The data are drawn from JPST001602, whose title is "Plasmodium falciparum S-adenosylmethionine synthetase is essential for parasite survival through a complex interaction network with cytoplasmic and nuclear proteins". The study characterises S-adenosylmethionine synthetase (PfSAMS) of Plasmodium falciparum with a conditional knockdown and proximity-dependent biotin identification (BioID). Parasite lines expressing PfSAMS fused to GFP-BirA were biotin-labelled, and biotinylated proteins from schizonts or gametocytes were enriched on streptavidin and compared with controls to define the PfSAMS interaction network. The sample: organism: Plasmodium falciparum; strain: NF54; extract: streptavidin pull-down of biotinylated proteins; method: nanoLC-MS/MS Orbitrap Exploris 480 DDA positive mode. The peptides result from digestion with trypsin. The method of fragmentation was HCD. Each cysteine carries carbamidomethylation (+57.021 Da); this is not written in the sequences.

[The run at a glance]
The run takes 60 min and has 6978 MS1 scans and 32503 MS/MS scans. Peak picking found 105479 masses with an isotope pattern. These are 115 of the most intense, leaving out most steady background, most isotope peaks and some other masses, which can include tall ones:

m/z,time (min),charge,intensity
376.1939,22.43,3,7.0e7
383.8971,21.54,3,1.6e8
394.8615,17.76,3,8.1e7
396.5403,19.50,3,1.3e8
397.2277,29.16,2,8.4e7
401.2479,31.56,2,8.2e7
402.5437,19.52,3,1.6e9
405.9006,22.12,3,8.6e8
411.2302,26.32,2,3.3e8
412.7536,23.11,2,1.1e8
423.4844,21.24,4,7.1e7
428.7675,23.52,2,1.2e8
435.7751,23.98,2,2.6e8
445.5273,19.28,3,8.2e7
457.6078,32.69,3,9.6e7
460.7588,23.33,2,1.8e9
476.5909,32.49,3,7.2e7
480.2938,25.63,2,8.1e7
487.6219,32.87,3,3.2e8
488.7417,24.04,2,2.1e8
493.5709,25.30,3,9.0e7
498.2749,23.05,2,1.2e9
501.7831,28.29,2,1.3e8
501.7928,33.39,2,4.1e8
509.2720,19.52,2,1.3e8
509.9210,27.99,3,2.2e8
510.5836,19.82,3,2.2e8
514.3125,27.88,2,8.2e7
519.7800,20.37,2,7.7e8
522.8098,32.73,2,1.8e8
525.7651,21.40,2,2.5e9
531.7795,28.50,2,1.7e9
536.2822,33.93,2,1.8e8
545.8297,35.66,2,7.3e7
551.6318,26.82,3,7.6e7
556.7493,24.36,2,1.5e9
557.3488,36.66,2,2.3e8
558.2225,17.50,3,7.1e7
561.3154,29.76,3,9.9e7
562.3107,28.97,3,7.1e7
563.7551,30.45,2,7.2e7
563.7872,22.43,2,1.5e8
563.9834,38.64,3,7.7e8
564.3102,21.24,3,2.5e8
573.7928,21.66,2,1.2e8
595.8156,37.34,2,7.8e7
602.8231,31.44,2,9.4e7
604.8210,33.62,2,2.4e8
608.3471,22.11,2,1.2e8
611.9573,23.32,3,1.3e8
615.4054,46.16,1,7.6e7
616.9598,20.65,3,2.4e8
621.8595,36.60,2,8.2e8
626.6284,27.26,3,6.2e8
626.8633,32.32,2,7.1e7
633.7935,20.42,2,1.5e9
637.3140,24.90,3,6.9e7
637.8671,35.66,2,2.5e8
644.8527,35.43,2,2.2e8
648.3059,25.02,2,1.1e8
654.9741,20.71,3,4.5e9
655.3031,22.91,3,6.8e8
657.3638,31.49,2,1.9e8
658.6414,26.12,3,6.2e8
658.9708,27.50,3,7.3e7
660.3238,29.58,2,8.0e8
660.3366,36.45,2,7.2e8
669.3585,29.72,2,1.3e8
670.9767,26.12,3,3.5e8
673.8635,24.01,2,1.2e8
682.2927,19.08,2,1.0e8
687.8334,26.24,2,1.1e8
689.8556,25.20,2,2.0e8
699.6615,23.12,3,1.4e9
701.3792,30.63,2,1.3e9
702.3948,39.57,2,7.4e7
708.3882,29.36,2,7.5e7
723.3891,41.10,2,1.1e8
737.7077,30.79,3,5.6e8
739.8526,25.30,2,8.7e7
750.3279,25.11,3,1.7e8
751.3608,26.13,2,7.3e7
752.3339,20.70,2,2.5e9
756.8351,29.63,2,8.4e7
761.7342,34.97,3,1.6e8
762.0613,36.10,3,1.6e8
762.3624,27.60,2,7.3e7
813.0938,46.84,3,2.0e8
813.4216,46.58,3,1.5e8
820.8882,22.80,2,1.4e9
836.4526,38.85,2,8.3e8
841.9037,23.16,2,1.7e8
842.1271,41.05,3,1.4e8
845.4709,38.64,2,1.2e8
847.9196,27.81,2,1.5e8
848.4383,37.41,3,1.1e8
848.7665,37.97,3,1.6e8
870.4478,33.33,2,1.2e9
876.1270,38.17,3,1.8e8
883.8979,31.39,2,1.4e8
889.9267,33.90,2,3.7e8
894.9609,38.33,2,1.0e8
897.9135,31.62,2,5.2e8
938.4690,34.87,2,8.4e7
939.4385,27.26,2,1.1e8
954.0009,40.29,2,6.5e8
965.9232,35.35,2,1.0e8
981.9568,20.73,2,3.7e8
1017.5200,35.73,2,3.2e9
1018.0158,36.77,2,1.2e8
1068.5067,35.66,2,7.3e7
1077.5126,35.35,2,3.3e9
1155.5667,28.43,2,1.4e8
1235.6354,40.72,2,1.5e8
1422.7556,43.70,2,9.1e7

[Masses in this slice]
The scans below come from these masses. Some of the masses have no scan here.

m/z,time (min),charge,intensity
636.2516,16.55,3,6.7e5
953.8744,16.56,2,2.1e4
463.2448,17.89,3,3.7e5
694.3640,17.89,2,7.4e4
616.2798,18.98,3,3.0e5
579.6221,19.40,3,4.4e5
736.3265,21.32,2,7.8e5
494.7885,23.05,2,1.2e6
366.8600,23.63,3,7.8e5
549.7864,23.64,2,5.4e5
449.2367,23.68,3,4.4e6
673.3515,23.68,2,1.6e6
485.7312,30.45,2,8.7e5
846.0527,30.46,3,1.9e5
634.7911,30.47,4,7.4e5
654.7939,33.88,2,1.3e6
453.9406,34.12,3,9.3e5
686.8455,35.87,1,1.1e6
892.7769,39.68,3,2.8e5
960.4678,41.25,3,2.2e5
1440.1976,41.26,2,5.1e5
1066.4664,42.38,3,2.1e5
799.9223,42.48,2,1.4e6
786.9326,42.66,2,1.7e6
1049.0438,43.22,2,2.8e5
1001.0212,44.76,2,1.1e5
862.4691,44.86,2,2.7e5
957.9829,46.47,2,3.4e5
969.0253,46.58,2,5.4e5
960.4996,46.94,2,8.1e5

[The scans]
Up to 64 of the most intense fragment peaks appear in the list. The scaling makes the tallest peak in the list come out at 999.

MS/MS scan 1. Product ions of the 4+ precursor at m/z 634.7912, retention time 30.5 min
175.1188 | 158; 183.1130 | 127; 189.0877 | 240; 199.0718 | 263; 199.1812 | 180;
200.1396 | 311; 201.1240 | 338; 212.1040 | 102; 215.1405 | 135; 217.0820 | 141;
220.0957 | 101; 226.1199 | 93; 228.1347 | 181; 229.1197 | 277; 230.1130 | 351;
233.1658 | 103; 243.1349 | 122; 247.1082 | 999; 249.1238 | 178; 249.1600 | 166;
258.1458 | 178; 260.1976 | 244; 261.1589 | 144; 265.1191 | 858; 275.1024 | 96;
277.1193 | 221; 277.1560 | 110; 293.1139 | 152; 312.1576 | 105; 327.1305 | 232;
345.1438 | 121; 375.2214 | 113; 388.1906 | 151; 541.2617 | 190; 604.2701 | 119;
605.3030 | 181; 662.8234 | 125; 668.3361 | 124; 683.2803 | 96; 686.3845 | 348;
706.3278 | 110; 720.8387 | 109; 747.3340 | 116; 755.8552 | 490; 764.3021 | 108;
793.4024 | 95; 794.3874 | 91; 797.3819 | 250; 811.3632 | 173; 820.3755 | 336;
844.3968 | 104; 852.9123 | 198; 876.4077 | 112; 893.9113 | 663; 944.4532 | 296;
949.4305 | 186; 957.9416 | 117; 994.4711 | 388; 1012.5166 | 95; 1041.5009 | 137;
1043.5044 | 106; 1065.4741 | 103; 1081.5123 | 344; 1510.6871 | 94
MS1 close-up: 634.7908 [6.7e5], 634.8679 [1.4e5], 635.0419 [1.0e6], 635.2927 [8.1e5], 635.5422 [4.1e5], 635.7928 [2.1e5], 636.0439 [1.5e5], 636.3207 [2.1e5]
Possible identities:
  EYLDTQFEADDKHFEMNYIK (confidence 0.99)
Matched peaks:
260.1976 → y2
797.3819 → y6
944.4532 → y7
1081.5123 → y8
541.2617 → y8++
605.3030 → y9++
662.8234 → y10++
1510.6871 → y12
755.8552 → y12++
820.3755 → y13++
893.9113 → y14++
957.9416 → y15++
293.1139 → b2
747.3340 → y12-NH3++
811.3632 → y13-H2O++
949.4305 → y15-NH3++
275.1024 → b2-H2O
388.1906 → b3-H2O
265.1191 → a2
327.1305 → DTQ-H2O internal
345.1438 → DTQ internal

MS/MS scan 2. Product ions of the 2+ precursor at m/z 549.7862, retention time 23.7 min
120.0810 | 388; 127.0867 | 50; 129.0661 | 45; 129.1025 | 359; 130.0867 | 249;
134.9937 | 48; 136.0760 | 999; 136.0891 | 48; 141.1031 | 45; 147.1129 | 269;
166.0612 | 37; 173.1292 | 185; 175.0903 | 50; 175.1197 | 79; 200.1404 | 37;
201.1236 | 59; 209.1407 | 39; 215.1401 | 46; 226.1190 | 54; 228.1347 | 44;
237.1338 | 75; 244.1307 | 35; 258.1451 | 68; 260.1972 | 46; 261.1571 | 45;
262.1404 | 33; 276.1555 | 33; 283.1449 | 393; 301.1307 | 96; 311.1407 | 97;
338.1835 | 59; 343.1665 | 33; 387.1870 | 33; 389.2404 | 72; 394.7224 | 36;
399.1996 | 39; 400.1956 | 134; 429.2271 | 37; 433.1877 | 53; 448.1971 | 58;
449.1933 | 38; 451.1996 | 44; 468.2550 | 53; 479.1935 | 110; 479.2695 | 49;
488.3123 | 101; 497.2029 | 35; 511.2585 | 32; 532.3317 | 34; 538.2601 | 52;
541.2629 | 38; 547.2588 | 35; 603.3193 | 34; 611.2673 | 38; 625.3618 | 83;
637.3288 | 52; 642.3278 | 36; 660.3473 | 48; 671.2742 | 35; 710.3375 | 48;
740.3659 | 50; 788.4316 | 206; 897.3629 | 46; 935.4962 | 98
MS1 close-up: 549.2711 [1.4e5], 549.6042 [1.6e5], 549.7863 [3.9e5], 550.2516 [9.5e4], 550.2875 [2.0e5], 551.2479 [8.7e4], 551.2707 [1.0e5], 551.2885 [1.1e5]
Possible identities:
  YFYHVLEK (confidence 0.99)
Matched peaks:
147.1129 → y1
276.1555 → y2
389.2404 → y3
488.3123 → y4
625.3618 → y5
788.4316 → y6
394.7224 → y6++
935.4962 → y7
468.2550 → y7++
311.1407 → b2
611.2673 → b4
710.3375 → b5
129.1025 → y1-H2O
130.0867 → y1-NH3
258.1451 → y2-H2O
283.1449 → a2
541.2629 → parent-NH3++
209.1407 → HV-CO internal
237.1338 → HV internal
301.1307 → YH internal
448.1971 → FYH internal
120.0810 → imm(F)
136.0760 → imm(Y)

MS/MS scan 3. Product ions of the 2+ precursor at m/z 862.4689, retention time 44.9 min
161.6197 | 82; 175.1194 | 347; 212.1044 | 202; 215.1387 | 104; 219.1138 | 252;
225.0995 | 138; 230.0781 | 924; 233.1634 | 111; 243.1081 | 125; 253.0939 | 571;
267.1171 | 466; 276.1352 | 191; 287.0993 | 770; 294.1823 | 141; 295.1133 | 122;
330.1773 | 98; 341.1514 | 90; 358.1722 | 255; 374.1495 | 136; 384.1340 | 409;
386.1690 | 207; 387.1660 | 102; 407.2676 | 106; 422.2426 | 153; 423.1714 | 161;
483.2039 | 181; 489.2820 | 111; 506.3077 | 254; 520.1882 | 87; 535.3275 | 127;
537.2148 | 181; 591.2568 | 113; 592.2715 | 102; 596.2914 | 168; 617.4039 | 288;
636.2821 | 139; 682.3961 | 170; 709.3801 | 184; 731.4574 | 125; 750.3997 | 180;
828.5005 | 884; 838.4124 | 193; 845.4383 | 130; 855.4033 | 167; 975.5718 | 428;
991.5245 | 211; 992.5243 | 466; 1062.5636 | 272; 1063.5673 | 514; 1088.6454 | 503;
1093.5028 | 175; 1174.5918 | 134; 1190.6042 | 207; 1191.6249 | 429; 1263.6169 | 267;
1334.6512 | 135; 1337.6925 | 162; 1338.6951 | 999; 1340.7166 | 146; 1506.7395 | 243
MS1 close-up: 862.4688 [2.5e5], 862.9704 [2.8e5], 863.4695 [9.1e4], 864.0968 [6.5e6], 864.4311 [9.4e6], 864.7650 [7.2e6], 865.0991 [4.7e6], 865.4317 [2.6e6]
Possible identities:
  YMQNVLFPNPLLFK (confidence 0.99)
Matched peaks:
294.1823 → y2
407.2676 → y3
617.4039 → y5
828.5005 → y7
975.5718 → y8
1088.6454 → y9
295.1133 → b2
423.1714 → b3
537.2148 → b4
636.2821 → b5
520.1882 → b4-NH3
267.1171 → a2
374.1495 → MQN internal
422.2426 → PNPL internal
535.3275 → PNPLL internal
682.3961 → PNPLLF internal

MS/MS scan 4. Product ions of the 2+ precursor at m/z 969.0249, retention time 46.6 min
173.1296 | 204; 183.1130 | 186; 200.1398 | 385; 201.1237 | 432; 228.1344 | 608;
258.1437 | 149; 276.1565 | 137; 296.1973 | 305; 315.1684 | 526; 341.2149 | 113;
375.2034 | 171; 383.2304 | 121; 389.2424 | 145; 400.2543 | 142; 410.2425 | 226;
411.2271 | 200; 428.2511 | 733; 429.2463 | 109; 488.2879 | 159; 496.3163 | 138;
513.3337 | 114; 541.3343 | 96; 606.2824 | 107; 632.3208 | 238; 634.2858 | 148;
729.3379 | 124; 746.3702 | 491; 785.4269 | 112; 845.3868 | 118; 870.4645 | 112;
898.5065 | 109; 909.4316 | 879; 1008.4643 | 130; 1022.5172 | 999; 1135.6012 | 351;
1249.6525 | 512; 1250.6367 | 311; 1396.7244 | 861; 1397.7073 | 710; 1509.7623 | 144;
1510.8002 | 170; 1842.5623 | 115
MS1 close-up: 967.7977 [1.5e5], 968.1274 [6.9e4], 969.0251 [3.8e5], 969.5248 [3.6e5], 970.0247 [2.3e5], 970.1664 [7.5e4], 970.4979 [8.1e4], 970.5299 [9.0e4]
Possible identities:
  ISLNIFNILYNNEIEK (confidence 0.99)
Matched peaks:
276.1565 → y2
389.2424 → y3
632.3208 → y5
746.3702 → y6
909.4316 → y7
1022.5172 → y8
1135.6012 → y9
1249.6525 → y10
1396.7244 → y11
201.1237 → b2
428.2511 → b4
541.3343 → b5
258.1437 → y2-H2O
729.3379 → y6-NH3
183.1130 → b2-H2O
296.1973 → b3-H2O
410.2425 → b4-H2O
411.2271 → b4-NH3
785.4269 → b7-NH3
898.5065 → b8-NH3
173.1296 → a2
400.2543 → a4
200.1398 → LN-CO internal
228.1344 → LN internal
315.1684 → SLN internal
375.2034 → NIF internal
488.2879 → LNIF internal

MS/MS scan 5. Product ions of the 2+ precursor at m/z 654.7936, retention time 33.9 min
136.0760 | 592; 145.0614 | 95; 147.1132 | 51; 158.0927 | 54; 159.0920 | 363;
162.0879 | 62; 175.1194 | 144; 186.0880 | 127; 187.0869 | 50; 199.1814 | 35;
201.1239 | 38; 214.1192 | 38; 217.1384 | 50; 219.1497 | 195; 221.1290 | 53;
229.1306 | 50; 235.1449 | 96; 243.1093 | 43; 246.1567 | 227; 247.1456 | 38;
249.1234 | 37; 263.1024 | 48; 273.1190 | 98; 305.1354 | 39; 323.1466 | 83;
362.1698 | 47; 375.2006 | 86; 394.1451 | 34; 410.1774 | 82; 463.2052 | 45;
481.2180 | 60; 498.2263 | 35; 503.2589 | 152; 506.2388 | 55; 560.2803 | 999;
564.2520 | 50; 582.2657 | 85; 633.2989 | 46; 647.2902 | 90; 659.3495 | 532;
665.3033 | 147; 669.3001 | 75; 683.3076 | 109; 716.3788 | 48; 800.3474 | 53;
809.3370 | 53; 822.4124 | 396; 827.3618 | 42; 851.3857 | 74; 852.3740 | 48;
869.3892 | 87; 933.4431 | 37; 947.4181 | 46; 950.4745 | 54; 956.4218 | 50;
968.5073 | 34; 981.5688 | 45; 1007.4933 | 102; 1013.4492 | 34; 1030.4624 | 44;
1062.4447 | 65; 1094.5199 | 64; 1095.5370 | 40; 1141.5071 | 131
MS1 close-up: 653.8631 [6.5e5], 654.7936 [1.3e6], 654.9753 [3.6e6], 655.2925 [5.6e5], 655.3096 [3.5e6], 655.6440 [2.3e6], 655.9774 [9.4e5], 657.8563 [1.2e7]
Possible identities:
  VFDFMYMNNK (confidence 0.99)
Matched peaks:
147.1132 → y1
375.2006 → y3
506.2388 → y4
669.3001 → y5
800.3474 → y6
947.4181 → y7
1062.4447 → y8
247.1456 → b2
362.1698 → b3
219.1497 → a2
136.0760 → imm(Y)
Likely interfering peptide: NAHSATTWSGQYVGGAEAR (3+, m/z 654.98): y1 175.1194, b2 186.0880, y2 246.1567, b3 323.1466, b4 410.1774, b5 481.2180, y5 503.2589, y6 560.2803, b6 582.2657, y7 659.3495, y8 822.4124, b8 869.3892, y9 950.4745, b9 956.4218, y10 1007.4933, b10 1013.4492, b11 1141.5071

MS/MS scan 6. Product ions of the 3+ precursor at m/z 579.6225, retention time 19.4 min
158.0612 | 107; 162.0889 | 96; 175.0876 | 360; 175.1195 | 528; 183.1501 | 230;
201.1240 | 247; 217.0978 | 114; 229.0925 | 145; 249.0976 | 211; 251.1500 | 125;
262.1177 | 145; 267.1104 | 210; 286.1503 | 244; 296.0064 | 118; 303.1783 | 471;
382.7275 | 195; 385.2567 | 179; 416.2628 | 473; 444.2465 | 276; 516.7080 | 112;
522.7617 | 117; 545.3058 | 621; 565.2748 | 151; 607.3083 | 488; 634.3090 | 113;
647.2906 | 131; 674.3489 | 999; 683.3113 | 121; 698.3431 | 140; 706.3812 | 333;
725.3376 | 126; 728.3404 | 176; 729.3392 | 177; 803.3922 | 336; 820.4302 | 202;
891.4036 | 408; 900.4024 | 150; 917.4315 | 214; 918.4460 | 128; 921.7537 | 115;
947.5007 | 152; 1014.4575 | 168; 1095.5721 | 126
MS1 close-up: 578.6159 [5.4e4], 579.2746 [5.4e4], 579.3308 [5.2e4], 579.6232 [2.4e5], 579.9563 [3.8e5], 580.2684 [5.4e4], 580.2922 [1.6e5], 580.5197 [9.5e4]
Possible identities:
  KSDIYVNNEEEIQR (confidence 0.99)
Matched peaks:
175.1195 → y1
303.1783 → y2
416.2628 → y3
545.3058 → y4
674.3489 → y5
803.3922 → y6
917.4315 → y7
444.2465 → b4
607.3083 → b5
706.3812 → b6
820.4302 → b7
286.1503 → y2-NH3
900.4024 → y7-NH3
1014.4575 → y8-NH3
229.0925 → NN internal

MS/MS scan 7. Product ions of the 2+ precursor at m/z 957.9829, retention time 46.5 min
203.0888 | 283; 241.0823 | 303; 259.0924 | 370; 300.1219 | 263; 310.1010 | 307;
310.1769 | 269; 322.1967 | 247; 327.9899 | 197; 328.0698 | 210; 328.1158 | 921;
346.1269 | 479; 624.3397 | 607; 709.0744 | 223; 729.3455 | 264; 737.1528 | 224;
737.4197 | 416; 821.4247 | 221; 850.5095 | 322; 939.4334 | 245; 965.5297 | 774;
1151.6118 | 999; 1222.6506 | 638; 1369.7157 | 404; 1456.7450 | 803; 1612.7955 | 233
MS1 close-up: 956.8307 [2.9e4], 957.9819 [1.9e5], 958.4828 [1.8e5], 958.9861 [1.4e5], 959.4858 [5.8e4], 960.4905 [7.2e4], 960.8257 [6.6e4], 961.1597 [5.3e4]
Possible identities:
  EESISFAWDLLTNVYK (confidence 0.99)
Matched peaks:
310.1769 → y2
624.3397 → y5
737.4197 → y6
850.5095 → y7
965.5297 → y8
1151.6118 → y9
1222.6506 → y10
1369.7157 → y11
1456.7450 → y12
259.0924 → b2
346.1269 → b3
241.0823 → b2-H2O
328.1158 → b3-H2O

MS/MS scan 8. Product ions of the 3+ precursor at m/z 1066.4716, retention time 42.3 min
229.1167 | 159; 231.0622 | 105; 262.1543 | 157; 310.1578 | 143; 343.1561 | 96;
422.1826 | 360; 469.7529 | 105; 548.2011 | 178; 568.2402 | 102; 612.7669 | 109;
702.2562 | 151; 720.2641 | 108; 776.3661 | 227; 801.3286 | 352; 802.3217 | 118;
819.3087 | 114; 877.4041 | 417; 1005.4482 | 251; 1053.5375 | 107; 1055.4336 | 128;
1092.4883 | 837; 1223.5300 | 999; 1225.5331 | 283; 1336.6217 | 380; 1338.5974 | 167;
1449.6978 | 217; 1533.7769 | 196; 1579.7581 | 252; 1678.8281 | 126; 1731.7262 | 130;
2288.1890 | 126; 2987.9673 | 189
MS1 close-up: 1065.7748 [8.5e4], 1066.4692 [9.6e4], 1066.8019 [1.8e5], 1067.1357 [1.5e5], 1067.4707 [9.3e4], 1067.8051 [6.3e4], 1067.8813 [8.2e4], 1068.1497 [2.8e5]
Possible identities: unidentified

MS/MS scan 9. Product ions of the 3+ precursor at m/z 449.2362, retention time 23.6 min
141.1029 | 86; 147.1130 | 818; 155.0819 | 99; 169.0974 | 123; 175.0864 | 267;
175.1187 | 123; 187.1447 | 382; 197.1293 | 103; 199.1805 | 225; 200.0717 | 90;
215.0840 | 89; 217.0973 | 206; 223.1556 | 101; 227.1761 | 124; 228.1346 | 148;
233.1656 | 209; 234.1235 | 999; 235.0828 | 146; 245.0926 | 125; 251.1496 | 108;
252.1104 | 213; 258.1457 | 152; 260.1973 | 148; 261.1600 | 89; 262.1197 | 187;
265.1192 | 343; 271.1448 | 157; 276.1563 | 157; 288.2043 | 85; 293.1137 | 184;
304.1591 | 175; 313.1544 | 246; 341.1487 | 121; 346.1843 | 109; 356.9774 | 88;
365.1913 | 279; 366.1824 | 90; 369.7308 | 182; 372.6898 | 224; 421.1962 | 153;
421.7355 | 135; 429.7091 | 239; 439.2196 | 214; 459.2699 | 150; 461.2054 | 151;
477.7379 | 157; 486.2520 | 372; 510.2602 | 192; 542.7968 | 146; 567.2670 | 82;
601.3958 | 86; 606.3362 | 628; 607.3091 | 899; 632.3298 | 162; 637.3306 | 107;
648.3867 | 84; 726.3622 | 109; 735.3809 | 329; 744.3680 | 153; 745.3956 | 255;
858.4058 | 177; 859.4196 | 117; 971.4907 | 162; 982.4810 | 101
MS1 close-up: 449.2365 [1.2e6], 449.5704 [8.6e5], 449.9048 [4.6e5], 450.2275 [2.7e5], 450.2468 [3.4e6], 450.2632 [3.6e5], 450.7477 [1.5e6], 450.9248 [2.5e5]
Possible identities:
  NFILNHPAYEK (confidence 0.99)
Matched peaks:
147.1130 → y1
276.1563 → y2
439.2196 → y3
510.2602 → y4
607.3091 → y5
304.1591 → y5++
744.3680 → y6
372.6898 → y6++
858.4058 → y7
429.7091 → y7++
971.4907 → y8
486.2520 → y8++
542.7968 → y9++
262.1197 → b2
258.1457 → y2-H2O
726.3622 → y6-H2O
421.1962 → y7-NH3++
477.7379 → y8-NH3++
245.0926 → b2-NH3
234.1235 → a2
141.1029 → PA-CO internal
169.0974 → PA internal
199.1805 → IL-CO internal
227.1761 → IL internal
228.1346 → LN internal
233.1656 → FI-CO internal
252.1104 → NH internal
261.1600 → FI internal
365.1913 → LNH internal
461.2054 → PAYE internal
Likely interfering peptide: YEFLNGR (2+, m/z 449.73): y1 175.1187, b2 293.1137, y3 346.1843, y4 459.2699, y5 606.3362, y6 735.3809

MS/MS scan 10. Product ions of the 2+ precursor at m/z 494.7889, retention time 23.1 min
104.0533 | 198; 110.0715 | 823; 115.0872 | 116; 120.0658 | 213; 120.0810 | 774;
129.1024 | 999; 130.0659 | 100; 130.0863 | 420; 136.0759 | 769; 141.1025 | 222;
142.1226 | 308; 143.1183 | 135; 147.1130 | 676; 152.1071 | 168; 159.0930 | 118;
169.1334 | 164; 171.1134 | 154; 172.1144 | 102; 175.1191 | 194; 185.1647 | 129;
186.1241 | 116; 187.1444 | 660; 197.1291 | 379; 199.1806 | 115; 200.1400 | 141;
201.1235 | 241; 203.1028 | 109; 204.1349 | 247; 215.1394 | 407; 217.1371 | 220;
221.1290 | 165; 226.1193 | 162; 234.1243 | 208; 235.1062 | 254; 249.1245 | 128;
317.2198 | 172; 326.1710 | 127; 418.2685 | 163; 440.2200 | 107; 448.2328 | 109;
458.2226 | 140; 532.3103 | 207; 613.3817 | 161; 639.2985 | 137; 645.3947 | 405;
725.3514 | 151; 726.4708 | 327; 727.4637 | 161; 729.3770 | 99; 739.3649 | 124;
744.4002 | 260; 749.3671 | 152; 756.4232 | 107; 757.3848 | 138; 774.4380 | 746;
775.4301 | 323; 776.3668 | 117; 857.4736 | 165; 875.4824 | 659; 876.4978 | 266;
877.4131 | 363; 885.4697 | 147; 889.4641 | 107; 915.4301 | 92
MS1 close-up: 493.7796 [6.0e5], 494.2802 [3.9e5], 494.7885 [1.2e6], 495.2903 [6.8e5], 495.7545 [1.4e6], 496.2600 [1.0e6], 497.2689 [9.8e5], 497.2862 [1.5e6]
Possible identities:
  LTELNTLGK (confidence 0.99)
Matched peaks:
147.1130 → y1
204.1349 → y2
317.2198 → y3
418.2685 → y4
532.3103 → y5
645.3947 → y6
774.4380 → y7
875.4824 → y8
215.1394 → b2
129.1024 → y1-H2O
130.0863 → y1-NH3
186.1241 → y2-H2O
201.1235 → y4-NH3++
756.4232 → y7-H2O
857.4736 → y8-H2O
197.1291 → b2-H2O
326.1710 → b3-H2O
187.1444 → a2
458.2226 → TELN internal

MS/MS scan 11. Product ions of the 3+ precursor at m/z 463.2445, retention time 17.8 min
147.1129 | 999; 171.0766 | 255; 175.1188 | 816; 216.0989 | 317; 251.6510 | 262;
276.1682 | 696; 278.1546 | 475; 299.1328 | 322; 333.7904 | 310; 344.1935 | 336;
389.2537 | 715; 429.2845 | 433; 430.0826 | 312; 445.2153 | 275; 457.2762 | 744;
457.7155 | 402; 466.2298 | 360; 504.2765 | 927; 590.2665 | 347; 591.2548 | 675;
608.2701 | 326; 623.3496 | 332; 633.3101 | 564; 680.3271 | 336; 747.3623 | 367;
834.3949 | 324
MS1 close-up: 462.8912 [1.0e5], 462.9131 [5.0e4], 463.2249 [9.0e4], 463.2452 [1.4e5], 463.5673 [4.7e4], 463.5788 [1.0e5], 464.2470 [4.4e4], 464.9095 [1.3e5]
Possible identities:
  KTNIPSNEDLTR (confidence 0.99)
Matched peaks:
175.1188 → y1
276.1682 → y2
389.2537 → y3
504.2765 → y4
747.3623 → y6
834.3949 → y7
466.2298 → y8++
344.1935 → b3
457.2762 → b4
457.7155 → y8-NH3++
623.3496 → b6-H2O
429.2845 → a4
216.0989 → TN internal
299.1328 → PSN internal

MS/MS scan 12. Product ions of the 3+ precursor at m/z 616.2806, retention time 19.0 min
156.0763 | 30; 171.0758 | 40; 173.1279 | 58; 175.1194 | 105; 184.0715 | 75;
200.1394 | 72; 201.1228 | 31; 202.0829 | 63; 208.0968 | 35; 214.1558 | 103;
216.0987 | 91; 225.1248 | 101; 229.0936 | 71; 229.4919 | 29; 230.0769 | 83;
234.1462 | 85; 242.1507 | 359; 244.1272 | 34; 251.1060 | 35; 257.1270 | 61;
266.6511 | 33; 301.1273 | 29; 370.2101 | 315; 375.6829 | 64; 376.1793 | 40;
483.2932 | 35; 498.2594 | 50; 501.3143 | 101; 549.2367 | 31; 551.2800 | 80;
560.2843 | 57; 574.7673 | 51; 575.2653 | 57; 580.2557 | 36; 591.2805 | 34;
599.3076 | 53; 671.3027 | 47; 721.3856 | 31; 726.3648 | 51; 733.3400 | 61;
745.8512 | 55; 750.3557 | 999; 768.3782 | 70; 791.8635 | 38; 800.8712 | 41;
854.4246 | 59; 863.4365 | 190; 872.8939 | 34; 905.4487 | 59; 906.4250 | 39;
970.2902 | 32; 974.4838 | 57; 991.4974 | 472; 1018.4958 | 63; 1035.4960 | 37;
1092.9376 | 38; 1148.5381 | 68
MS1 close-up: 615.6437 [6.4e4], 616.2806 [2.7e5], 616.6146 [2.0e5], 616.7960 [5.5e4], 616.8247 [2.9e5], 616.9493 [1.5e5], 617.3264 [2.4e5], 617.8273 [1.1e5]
Possible identities:
  NDQNNINEHYEELSK (confidence 0.90)
Matched peaks:
234.1462 → y2
768.3782 → y6
905.4487 → y7
1148.5381 → y9
574.7673 → y9++
230.0769 → b2
750.3557 → y6-H2O
375.6829 → y6-H2O++
376.1793 → y6-NH3++
800.8712 → y13-NH3++
202.0829 → a2
575.2653 → y9++ iso1
Likely interfering peptide: IQQIPNNYSR (2+, m/z 616.82): y1 175.1194, b2 242.1507, b3 370.2101, b4 483.2932, y7 863.4365, y8 991.4974

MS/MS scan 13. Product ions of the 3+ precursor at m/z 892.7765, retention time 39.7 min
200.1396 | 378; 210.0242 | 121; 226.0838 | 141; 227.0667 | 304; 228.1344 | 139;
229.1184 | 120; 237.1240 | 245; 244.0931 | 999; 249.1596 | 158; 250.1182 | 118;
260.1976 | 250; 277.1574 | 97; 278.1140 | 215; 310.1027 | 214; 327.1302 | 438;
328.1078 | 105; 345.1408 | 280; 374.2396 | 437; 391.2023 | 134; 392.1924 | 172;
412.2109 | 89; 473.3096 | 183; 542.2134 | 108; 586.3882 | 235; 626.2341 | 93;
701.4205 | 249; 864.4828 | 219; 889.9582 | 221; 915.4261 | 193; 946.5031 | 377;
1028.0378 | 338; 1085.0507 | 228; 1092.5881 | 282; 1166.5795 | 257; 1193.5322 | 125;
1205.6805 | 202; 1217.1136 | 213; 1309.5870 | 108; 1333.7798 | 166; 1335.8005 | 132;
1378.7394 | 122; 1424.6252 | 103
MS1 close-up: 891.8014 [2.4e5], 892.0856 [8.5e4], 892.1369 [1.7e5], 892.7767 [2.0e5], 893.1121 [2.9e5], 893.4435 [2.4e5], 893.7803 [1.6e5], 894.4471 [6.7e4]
Possible identities:
  DQTYNYINDSEKIDLYDLVNIK (confidence 0.99)
Matched peaks:
260.1976 → y2
374.2396 → y3
473.3096 → y4
586.3882 → y5
701.4205 → y6
864.4828 → y7
1092.5881 → y9
1205.6805 → y10
1333.7798 → y11
889.9582 → y15++
946.5031 → y16++
1028.0378 → y17++
1085.0507 → y18++
1166.5795 → y19++
1217.1136 → y20++
244.0931 → b2
345.1408 → b3
226.0838 → b2-H2O
227.0667 → b2-NH3
327.1302 → b3-H2O
200.1396 → IN-CO internal
228.1344 → IN internal
229.1184 → ID internal
249.1596 → YI-CO internal
250.1182 → YN-CO internal
277.1574 → YI internal
278.1140 → YN internal

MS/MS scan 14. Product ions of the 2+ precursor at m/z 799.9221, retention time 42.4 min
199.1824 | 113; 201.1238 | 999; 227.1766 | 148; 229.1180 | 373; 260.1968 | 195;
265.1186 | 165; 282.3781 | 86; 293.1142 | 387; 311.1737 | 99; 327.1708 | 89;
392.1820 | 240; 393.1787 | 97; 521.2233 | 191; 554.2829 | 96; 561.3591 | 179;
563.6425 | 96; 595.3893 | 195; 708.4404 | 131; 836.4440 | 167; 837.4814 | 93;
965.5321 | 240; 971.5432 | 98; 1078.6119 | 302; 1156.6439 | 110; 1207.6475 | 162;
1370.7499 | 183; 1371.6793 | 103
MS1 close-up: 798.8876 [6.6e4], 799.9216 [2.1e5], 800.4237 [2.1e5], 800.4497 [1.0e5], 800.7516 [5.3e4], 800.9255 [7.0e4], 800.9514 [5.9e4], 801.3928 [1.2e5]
Possible identities:
  DIYELEQFTSIIK (confidence 0.99)
Matched peaks:
260.1968 → y2
561.3591 → y5
965.5321 → y8
1078.6119 → y9
1207.6475 → y10
229.1180 → b2
392.1820 → b3
521.2233 → b4
201.1238 → a2
199.1824 → II-CO internal
227.1766 → II internal
265.1186 → YE-CO internal
293.1142 → YE internal

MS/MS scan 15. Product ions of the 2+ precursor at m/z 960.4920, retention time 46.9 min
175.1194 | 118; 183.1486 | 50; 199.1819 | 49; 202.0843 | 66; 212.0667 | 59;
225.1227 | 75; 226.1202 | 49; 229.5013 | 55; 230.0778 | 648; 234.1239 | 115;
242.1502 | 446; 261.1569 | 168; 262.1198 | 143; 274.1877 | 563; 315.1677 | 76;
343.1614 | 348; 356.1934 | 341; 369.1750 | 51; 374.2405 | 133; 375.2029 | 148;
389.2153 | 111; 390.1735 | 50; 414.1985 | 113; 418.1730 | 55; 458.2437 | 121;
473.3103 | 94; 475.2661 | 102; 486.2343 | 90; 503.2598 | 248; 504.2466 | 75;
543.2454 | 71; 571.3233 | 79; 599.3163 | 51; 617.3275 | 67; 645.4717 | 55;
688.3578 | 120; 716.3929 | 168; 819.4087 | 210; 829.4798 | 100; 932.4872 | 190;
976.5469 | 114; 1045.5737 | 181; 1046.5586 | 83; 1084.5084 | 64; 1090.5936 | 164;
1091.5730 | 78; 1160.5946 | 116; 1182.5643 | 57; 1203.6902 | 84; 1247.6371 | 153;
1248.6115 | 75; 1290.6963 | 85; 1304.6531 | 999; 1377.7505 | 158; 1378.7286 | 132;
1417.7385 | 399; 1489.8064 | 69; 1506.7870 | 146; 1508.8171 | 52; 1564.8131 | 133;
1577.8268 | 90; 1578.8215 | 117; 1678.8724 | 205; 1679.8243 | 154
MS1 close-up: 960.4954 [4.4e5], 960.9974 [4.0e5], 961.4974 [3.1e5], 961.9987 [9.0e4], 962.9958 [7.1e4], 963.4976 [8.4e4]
Possible identities:
  DNIAESSLNFINEVLNK (confidence 0.99)
Matched peaks:
261.1569 → y2
374.2405 → y3
473.3103 → y4
716.3929 → y6
829.4798 → y7
976.5469 → y8
1090.5936 → y9
1203.6902 → y10
1290.6963 → y11
1377.7505 → y12
1506.7870 → y13
1577.8268 → y14
230.0778 → b2
343.1614 → b3
414.1985 → b4
543.2454 → b5
212.0667 → b2-H2O
202.0843 → a2
315.1677 → a3
375.2029 → LNF internal
1578.8215 → y14 iso1
Likely interfering peptide: LQNFIGSDIIMALDDVR (2+, m/z 960.50): y1 175.1194, b2 242.1502, y2 274.1877, b3 356.1934, y3 389.2153, b4 503.2598, y4 504.2466, y5 617.3275, y7 819.4087, y8 932.4872, y9 1045.5737, y10 1160.5946, y11 1247.6371, y12 1304.6531, y13 1417.7385, y14 1564.8131

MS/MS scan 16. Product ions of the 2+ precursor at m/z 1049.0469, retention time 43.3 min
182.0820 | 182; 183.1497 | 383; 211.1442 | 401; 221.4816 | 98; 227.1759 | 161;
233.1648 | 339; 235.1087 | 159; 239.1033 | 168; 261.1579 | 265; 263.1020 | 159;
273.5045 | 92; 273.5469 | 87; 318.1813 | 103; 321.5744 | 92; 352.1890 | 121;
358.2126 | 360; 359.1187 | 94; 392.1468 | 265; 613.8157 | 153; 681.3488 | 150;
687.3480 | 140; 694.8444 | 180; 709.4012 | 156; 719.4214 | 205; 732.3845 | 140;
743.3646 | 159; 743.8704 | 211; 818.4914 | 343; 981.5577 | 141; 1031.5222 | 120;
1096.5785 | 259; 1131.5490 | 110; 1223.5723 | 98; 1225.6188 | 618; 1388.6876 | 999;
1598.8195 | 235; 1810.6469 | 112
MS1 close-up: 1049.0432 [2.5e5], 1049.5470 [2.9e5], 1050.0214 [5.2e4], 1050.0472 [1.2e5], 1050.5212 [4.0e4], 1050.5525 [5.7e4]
Possible identities:
  LLQNIHVYDEYPLFIGY (confidence 0.99)
Matched peaks:
182.0820 → y1
239.1033 → y2
352.1890 → y3
709.4012 → y6
227.1759 → b2
719.4214 → b6
818.4914 → b7
981.5577 → b8
1096.5785 → b9
1225.6188 → b10
1388.6876 → b11
694.8444 → b11++
743.3646 → b12++
1598.8195 → b13
183.1497 → PL-CO internal
211.1442 → PL internal
233.1648 → LF-CO internal
261.1579 → LF internal
318.1813 → FIG internal
358.2126 → PLF internal
743.8704 → b12++ iso1

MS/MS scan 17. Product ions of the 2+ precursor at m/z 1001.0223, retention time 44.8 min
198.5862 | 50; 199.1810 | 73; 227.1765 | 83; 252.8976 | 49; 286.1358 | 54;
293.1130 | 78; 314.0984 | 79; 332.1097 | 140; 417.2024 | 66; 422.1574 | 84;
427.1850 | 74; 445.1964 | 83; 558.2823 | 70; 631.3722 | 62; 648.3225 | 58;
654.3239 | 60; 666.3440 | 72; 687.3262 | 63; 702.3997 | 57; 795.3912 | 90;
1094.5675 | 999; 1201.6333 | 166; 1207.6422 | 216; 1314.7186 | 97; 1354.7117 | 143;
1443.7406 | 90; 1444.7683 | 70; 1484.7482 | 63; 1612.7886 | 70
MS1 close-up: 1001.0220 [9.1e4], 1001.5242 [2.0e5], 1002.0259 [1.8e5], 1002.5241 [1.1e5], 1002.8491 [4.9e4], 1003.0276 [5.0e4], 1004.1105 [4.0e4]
Possible identities:
  ESDIIEIGVEDVALLEEK (confidence 0.90)
Matched peaks:
631.3722 → y5
702.3997 → y6
1201.6333 → y11
1314.7186 → y12
1443.7406 → y13
332.1097 → b3
445.1964 → b4
558.2823 → b5
687.3262 → b6
314.0984 → b3-H2O
427.1850 → b4-H2O
417.2024 → a4

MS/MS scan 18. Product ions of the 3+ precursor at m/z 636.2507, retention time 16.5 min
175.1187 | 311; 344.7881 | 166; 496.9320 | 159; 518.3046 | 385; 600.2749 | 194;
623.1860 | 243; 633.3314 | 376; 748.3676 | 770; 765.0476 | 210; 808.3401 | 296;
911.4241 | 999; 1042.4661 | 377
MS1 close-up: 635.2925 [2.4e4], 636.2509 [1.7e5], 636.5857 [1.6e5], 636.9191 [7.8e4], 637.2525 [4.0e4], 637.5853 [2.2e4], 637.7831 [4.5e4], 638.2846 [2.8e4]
Possible identities:
  MCDDTNQMYDDTNKR (confidence 0.99)
Matched peaks:
175.1187 → y1
518.3046 → y4
633.3314 → y5
748.3676 → y6
911.4241 → y7
1042.4661 → y8
808.3401 → y13++
623.1860 → b5

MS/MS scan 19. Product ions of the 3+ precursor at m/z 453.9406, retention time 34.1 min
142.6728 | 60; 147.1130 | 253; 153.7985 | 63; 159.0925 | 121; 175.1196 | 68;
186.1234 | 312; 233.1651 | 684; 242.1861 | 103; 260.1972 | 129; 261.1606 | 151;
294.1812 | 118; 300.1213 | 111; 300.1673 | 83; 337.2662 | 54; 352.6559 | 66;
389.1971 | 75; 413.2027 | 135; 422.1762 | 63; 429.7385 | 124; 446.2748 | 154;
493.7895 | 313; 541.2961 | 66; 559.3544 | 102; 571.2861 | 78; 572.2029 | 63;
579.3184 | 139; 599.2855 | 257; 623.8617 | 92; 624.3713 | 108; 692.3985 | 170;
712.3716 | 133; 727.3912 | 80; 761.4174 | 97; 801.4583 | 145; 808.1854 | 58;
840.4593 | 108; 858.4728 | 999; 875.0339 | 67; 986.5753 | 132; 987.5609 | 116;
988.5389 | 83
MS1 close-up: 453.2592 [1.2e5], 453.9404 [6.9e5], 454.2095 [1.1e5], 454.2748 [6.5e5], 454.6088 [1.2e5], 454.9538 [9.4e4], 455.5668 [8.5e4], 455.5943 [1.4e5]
Possible identities:
  IFIKPSDIWIK (confidence 0.99)
Matched peaks:
147.1130 → y1
260.1972 → y2
446.2748 → y3
559.3544 → y4
761.4174 → y6
858.4728 → y7
429.7385 → y7++
986.5753 → y8
493.7895 → y8++
623.8617 → y10++
261.1606 → b2
801.4583 → b7
242.1861 → y2-H2O
840.4593 → y7-H2O
233.1651 → a2
300.1213 → PSD internal
413.2027 → PSDI internal
599.2855 → PSDIW internal
712.3716 → PSDIWI internal
159.0925 → imm(W)

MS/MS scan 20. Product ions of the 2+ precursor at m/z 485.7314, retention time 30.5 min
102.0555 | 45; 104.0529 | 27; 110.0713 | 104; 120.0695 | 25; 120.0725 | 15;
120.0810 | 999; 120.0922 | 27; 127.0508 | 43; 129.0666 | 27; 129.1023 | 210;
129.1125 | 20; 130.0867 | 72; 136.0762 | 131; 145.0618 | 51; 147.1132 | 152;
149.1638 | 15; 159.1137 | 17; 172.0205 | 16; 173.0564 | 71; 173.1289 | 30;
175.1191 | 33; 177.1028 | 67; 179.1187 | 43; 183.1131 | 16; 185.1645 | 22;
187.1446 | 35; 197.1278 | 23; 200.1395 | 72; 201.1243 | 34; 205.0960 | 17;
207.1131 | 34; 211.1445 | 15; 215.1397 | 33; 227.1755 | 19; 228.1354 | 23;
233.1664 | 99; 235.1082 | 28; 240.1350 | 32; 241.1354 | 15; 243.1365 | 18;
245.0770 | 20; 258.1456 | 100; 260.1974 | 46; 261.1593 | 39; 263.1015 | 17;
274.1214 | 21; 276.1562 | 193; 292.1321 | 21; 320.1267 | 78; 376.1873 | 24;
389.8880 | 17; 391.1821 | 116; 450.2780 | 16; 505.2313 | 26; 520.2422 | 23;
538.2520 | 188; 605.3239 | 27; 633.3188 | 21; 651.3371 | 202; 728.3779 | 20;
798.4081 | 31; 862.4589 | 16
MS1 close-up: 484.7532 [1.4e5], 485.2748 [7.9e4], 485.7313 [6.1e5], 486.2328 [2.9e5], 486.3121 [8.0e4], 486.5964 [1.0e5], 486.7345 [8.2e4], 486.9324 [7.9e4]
Possible identities:
  DGFLFDEK (confidence 0.99)
Matched peaks:
147.1132 → y1
276.1562 → y2
391.1821 → y3
538.2520 → y4
651.3371 → y5
798.4081 → y6
173.0564 → b2
320.1267 → b3
129.1023 → y1-H2O
130.0867 → y1-NH3
258.1456 → y2-H2O
520.2422 → y4-H2O
145.0618 → a2
292.1321 → a3
177.1028 → GF-CO internal
205.0960 → GF internal
233.1664 → FL-CO internal
235.1082 → FD-CO internal
245.0770 → DE internal
261.1593 → FL internal
263.1015 → FD internal
376.1873 → LFD internal
505.2313 → LFDE internal
102.0555 → imm(E)
120.0810 → imm(F)

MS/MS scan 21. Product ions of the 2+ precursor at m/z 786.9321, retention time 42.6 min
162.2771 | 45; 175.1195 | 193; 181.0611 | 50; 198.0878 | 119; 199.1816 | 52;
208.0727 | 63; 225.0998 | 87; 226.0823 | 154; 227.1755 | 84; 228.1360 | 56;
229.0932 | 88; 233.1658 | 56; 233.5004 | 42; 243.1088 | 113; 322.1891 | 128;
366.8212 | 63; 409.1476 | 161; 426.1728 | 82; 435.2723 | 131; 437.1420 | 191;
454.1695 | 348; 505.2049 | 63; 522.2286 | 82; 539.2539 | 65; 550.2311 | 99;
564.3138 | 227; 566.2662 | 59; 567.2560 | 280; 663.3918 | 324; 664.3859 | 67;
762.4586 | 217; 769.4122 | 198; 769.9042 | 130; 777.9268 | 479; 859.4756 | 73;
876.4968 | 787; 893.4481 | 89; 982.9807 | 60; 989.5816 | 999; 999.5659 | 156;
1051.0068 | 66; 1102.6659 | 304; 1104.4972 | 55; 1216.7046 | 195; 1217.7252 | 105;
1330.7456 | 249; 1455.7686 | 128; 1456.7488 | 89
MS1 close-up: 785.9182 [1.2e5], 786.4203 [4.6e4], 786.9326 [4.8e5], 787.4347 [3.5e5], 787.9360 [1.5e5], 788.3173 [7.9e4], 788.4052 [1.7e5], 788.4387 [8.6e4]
Possible identities:
  QNNNLLNVVEIFR (confidence 0.99)
Matched peaks:
175.1195 → y1
322.1891 → y2
435.2723 → y3
564.3138 → y4
663.3918 → y5
762.4586 → y6
876.4968 → y7
989.5816 → y8
1102.6659 → y9
1216.7046 → y10
1330.7456 → y11
243.1088 → b2
859.4756 → y7-NH3
225.0998 → b2-H2O
226.0823 → b2-NH3
454.1695 → b4-NH3
566.2662 → b5-H2O
567.2560 → b5-NH3
893.4481 → b8-NH3
777.9268 → parent-H2O++
199.1816 → LL-CO internal
227.1755 → LL internal
228.1360 → NL internal
229.0932 → NN internal

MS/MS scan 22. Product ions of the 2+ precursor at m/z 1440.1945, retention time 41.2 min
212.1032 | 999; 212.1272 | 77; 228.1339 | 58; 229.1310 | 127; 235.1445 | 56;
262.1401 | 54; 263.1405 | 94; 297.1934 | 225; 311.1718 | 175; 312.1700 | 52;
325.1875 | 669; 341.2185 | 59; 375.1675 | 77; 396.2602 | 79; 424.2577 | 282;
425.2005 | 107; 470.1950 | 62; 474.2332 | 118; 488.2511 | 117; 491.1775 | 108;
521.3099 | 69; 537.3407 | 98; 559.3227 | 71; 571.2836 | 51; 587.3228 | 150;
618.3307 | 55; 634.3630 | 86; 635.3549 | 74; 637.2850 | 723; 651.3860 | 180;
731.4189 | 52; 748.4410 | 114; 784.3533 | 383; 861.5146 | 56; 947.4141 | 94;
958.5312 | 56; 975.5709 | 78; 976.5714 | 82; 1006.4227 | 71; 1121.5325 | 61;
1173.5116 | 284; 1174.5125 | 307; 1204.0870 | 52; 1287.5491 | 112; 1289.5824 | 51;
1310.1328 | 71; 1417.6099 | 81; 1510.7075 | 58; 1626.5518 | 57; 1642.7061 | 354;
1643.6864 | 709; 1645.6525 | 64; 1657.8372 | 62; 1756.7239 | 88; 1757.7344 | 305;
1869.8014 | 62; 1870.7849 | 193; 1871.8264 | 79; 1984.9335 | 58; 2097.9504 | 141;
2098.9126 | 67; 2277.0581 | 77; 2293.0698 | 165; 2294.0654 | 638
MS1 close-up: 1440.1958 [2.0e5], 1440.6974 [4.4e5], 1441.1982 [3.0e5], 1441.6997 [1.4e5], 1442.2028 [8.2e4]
Possible identities:
  VYPNIPVNLLNPEENPEYFPDYDK (confidence 0.99)
Matched peaks:
262.1401 → y2
425.2005 → y3
637.2850 → y5
784.3533 → y6
947.4141 → y7
1173.5116 → y9
1287.5491 → y10
1642.7061 → y13
1756.7239 → y14
1869.8014 → y15
2293.0698 → y19
263.1405 → b2
474.2332 → b4
587.3228 → b5
235.1445 → a2
559.3227 → a5
311.1718 → PVN internal
325.1875 → PNI internal
341.2185 → NLL internal
375.1675 → YPN internal
424.2577 → NIPV internal
488.2511 → YPNI internal
491.1775 → PDYD internal
521.3099 → PNIPV internal
537.3407 → PVNLL internal
635.3549 → PNIPVN internal
651.3860 → PVNLLN internal
1174.5125 → y9 iso1

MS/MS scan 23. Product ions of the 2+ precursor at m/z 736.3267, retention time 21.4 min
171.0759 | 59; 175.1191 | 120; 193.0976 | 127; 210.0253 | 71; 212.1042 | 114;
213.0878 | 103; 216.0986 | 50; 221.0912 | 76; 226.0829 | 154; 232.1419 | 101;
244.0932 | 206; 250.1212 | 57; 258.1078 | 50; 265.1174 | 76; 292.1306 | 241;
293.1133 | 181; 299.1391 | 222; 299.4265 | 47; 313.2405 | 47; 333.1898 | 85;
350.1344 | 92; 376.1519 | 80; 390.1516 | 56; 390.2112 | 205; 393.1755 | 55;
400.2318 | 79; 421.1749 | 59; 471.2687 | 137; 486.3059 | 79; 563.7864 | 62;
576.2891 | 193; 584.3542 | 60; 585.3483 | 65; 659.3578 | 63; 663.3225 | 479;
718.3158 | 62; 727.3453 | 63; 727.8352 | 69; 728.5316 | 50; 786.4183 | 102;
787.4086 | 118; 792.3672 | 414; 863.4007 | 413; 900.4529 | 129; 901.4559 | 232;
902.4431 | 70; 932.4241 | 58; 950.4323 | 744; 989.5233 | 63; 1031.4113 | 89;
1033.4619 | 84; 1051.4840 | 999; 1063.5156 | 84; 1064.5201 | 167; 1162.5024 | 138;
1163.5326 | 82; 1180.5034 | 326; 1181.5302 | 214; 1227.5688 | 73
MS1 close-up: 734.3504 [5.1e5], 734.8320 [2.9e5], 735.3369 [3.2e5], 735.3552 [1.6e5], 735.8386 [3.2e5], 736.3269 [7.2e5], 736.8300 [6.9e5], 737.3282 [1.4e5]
Possible identities:
  AGYETSAESWGTGR (confidence 0.99)
Matched peaks:
175.1191 → y1
232.1419 → y2
333.1898 → y3
390.2112 → y4
576.2891 → y5
663.3225 → y6
792.3672 → y7
863.4007 → y8
950.4323 → y9
1051.4840 → y10
292.1306 → b3
421.1749 → b4
932.4241 → y9-H2O
1033.4619 → y10-H2O
1162.5024 → y11-H2O
393.1755 → a4
193.0976 → GY-CO internal
216.0986 → GTG internal
221.0912 → GY internal
265.1174 → YE-CO internal
293.1133 → YE internal
350.1344 → GYE internal

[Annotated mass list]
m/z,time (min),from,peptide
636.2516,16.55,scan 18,MCDDTNQMYDDTNKR
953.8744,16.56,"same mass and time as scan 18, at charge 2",MCDDTNQMYDDTNKR
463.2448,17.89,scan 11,KTNIPSNEDLTR
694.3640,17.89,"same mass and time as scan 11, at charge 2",KTNIPSNEDLTR
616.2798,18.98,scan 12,NDQNNINEHYEELSK
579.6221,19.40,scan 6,KSDIYVNNEEEIQR
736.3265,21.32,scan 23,AGYETSAESWGTGR
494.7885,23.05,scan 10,LTELNTLGK
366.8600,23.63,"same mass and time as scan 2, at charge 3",YFYHVLEK
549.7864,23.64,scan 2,YFYHVLEK
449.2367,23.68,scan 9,NFILNHPAYEK
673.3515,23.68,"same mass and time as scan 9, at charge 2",NFILNHPAYEK
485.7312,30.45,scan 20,DGFLFDEK
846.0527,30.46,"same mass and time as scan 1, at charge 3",EYLDTQFEADDKHFEMNYIK
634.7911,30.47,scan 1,EYLDTQFEADDKHFEMNYIK
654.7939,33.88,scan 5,VFDFMYMNNK
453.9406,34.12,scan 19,IFIKPSDIWIK
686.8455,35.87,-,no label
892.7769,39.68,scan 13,DQTYNYINDSEKIDLYDLVNIK
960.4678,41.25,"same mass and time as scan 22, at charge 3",VYPNIPVNLLNPEENPEYFPDYDK
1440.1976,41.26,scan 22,VYPNIPVNLLNPEENPEYFPDYDK
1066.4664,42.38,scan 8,no label
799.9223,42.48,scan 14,DIYELEQFTSIIK
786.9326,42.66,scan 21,QNNNLLNVVEIFR
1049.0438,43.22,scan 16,LLQNIHVYDEYPLFIGY
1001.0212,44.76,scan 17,ESDIIEIGVEDVALLEEK
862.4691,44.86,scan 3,YMQNVLFPNPLLFK
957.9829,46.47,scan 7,EESISFAWDLLTNVYK
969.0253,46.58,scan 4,ISLNIFNILYNNEIEK
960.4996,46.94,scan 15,DNIAESSLNFINEVLNK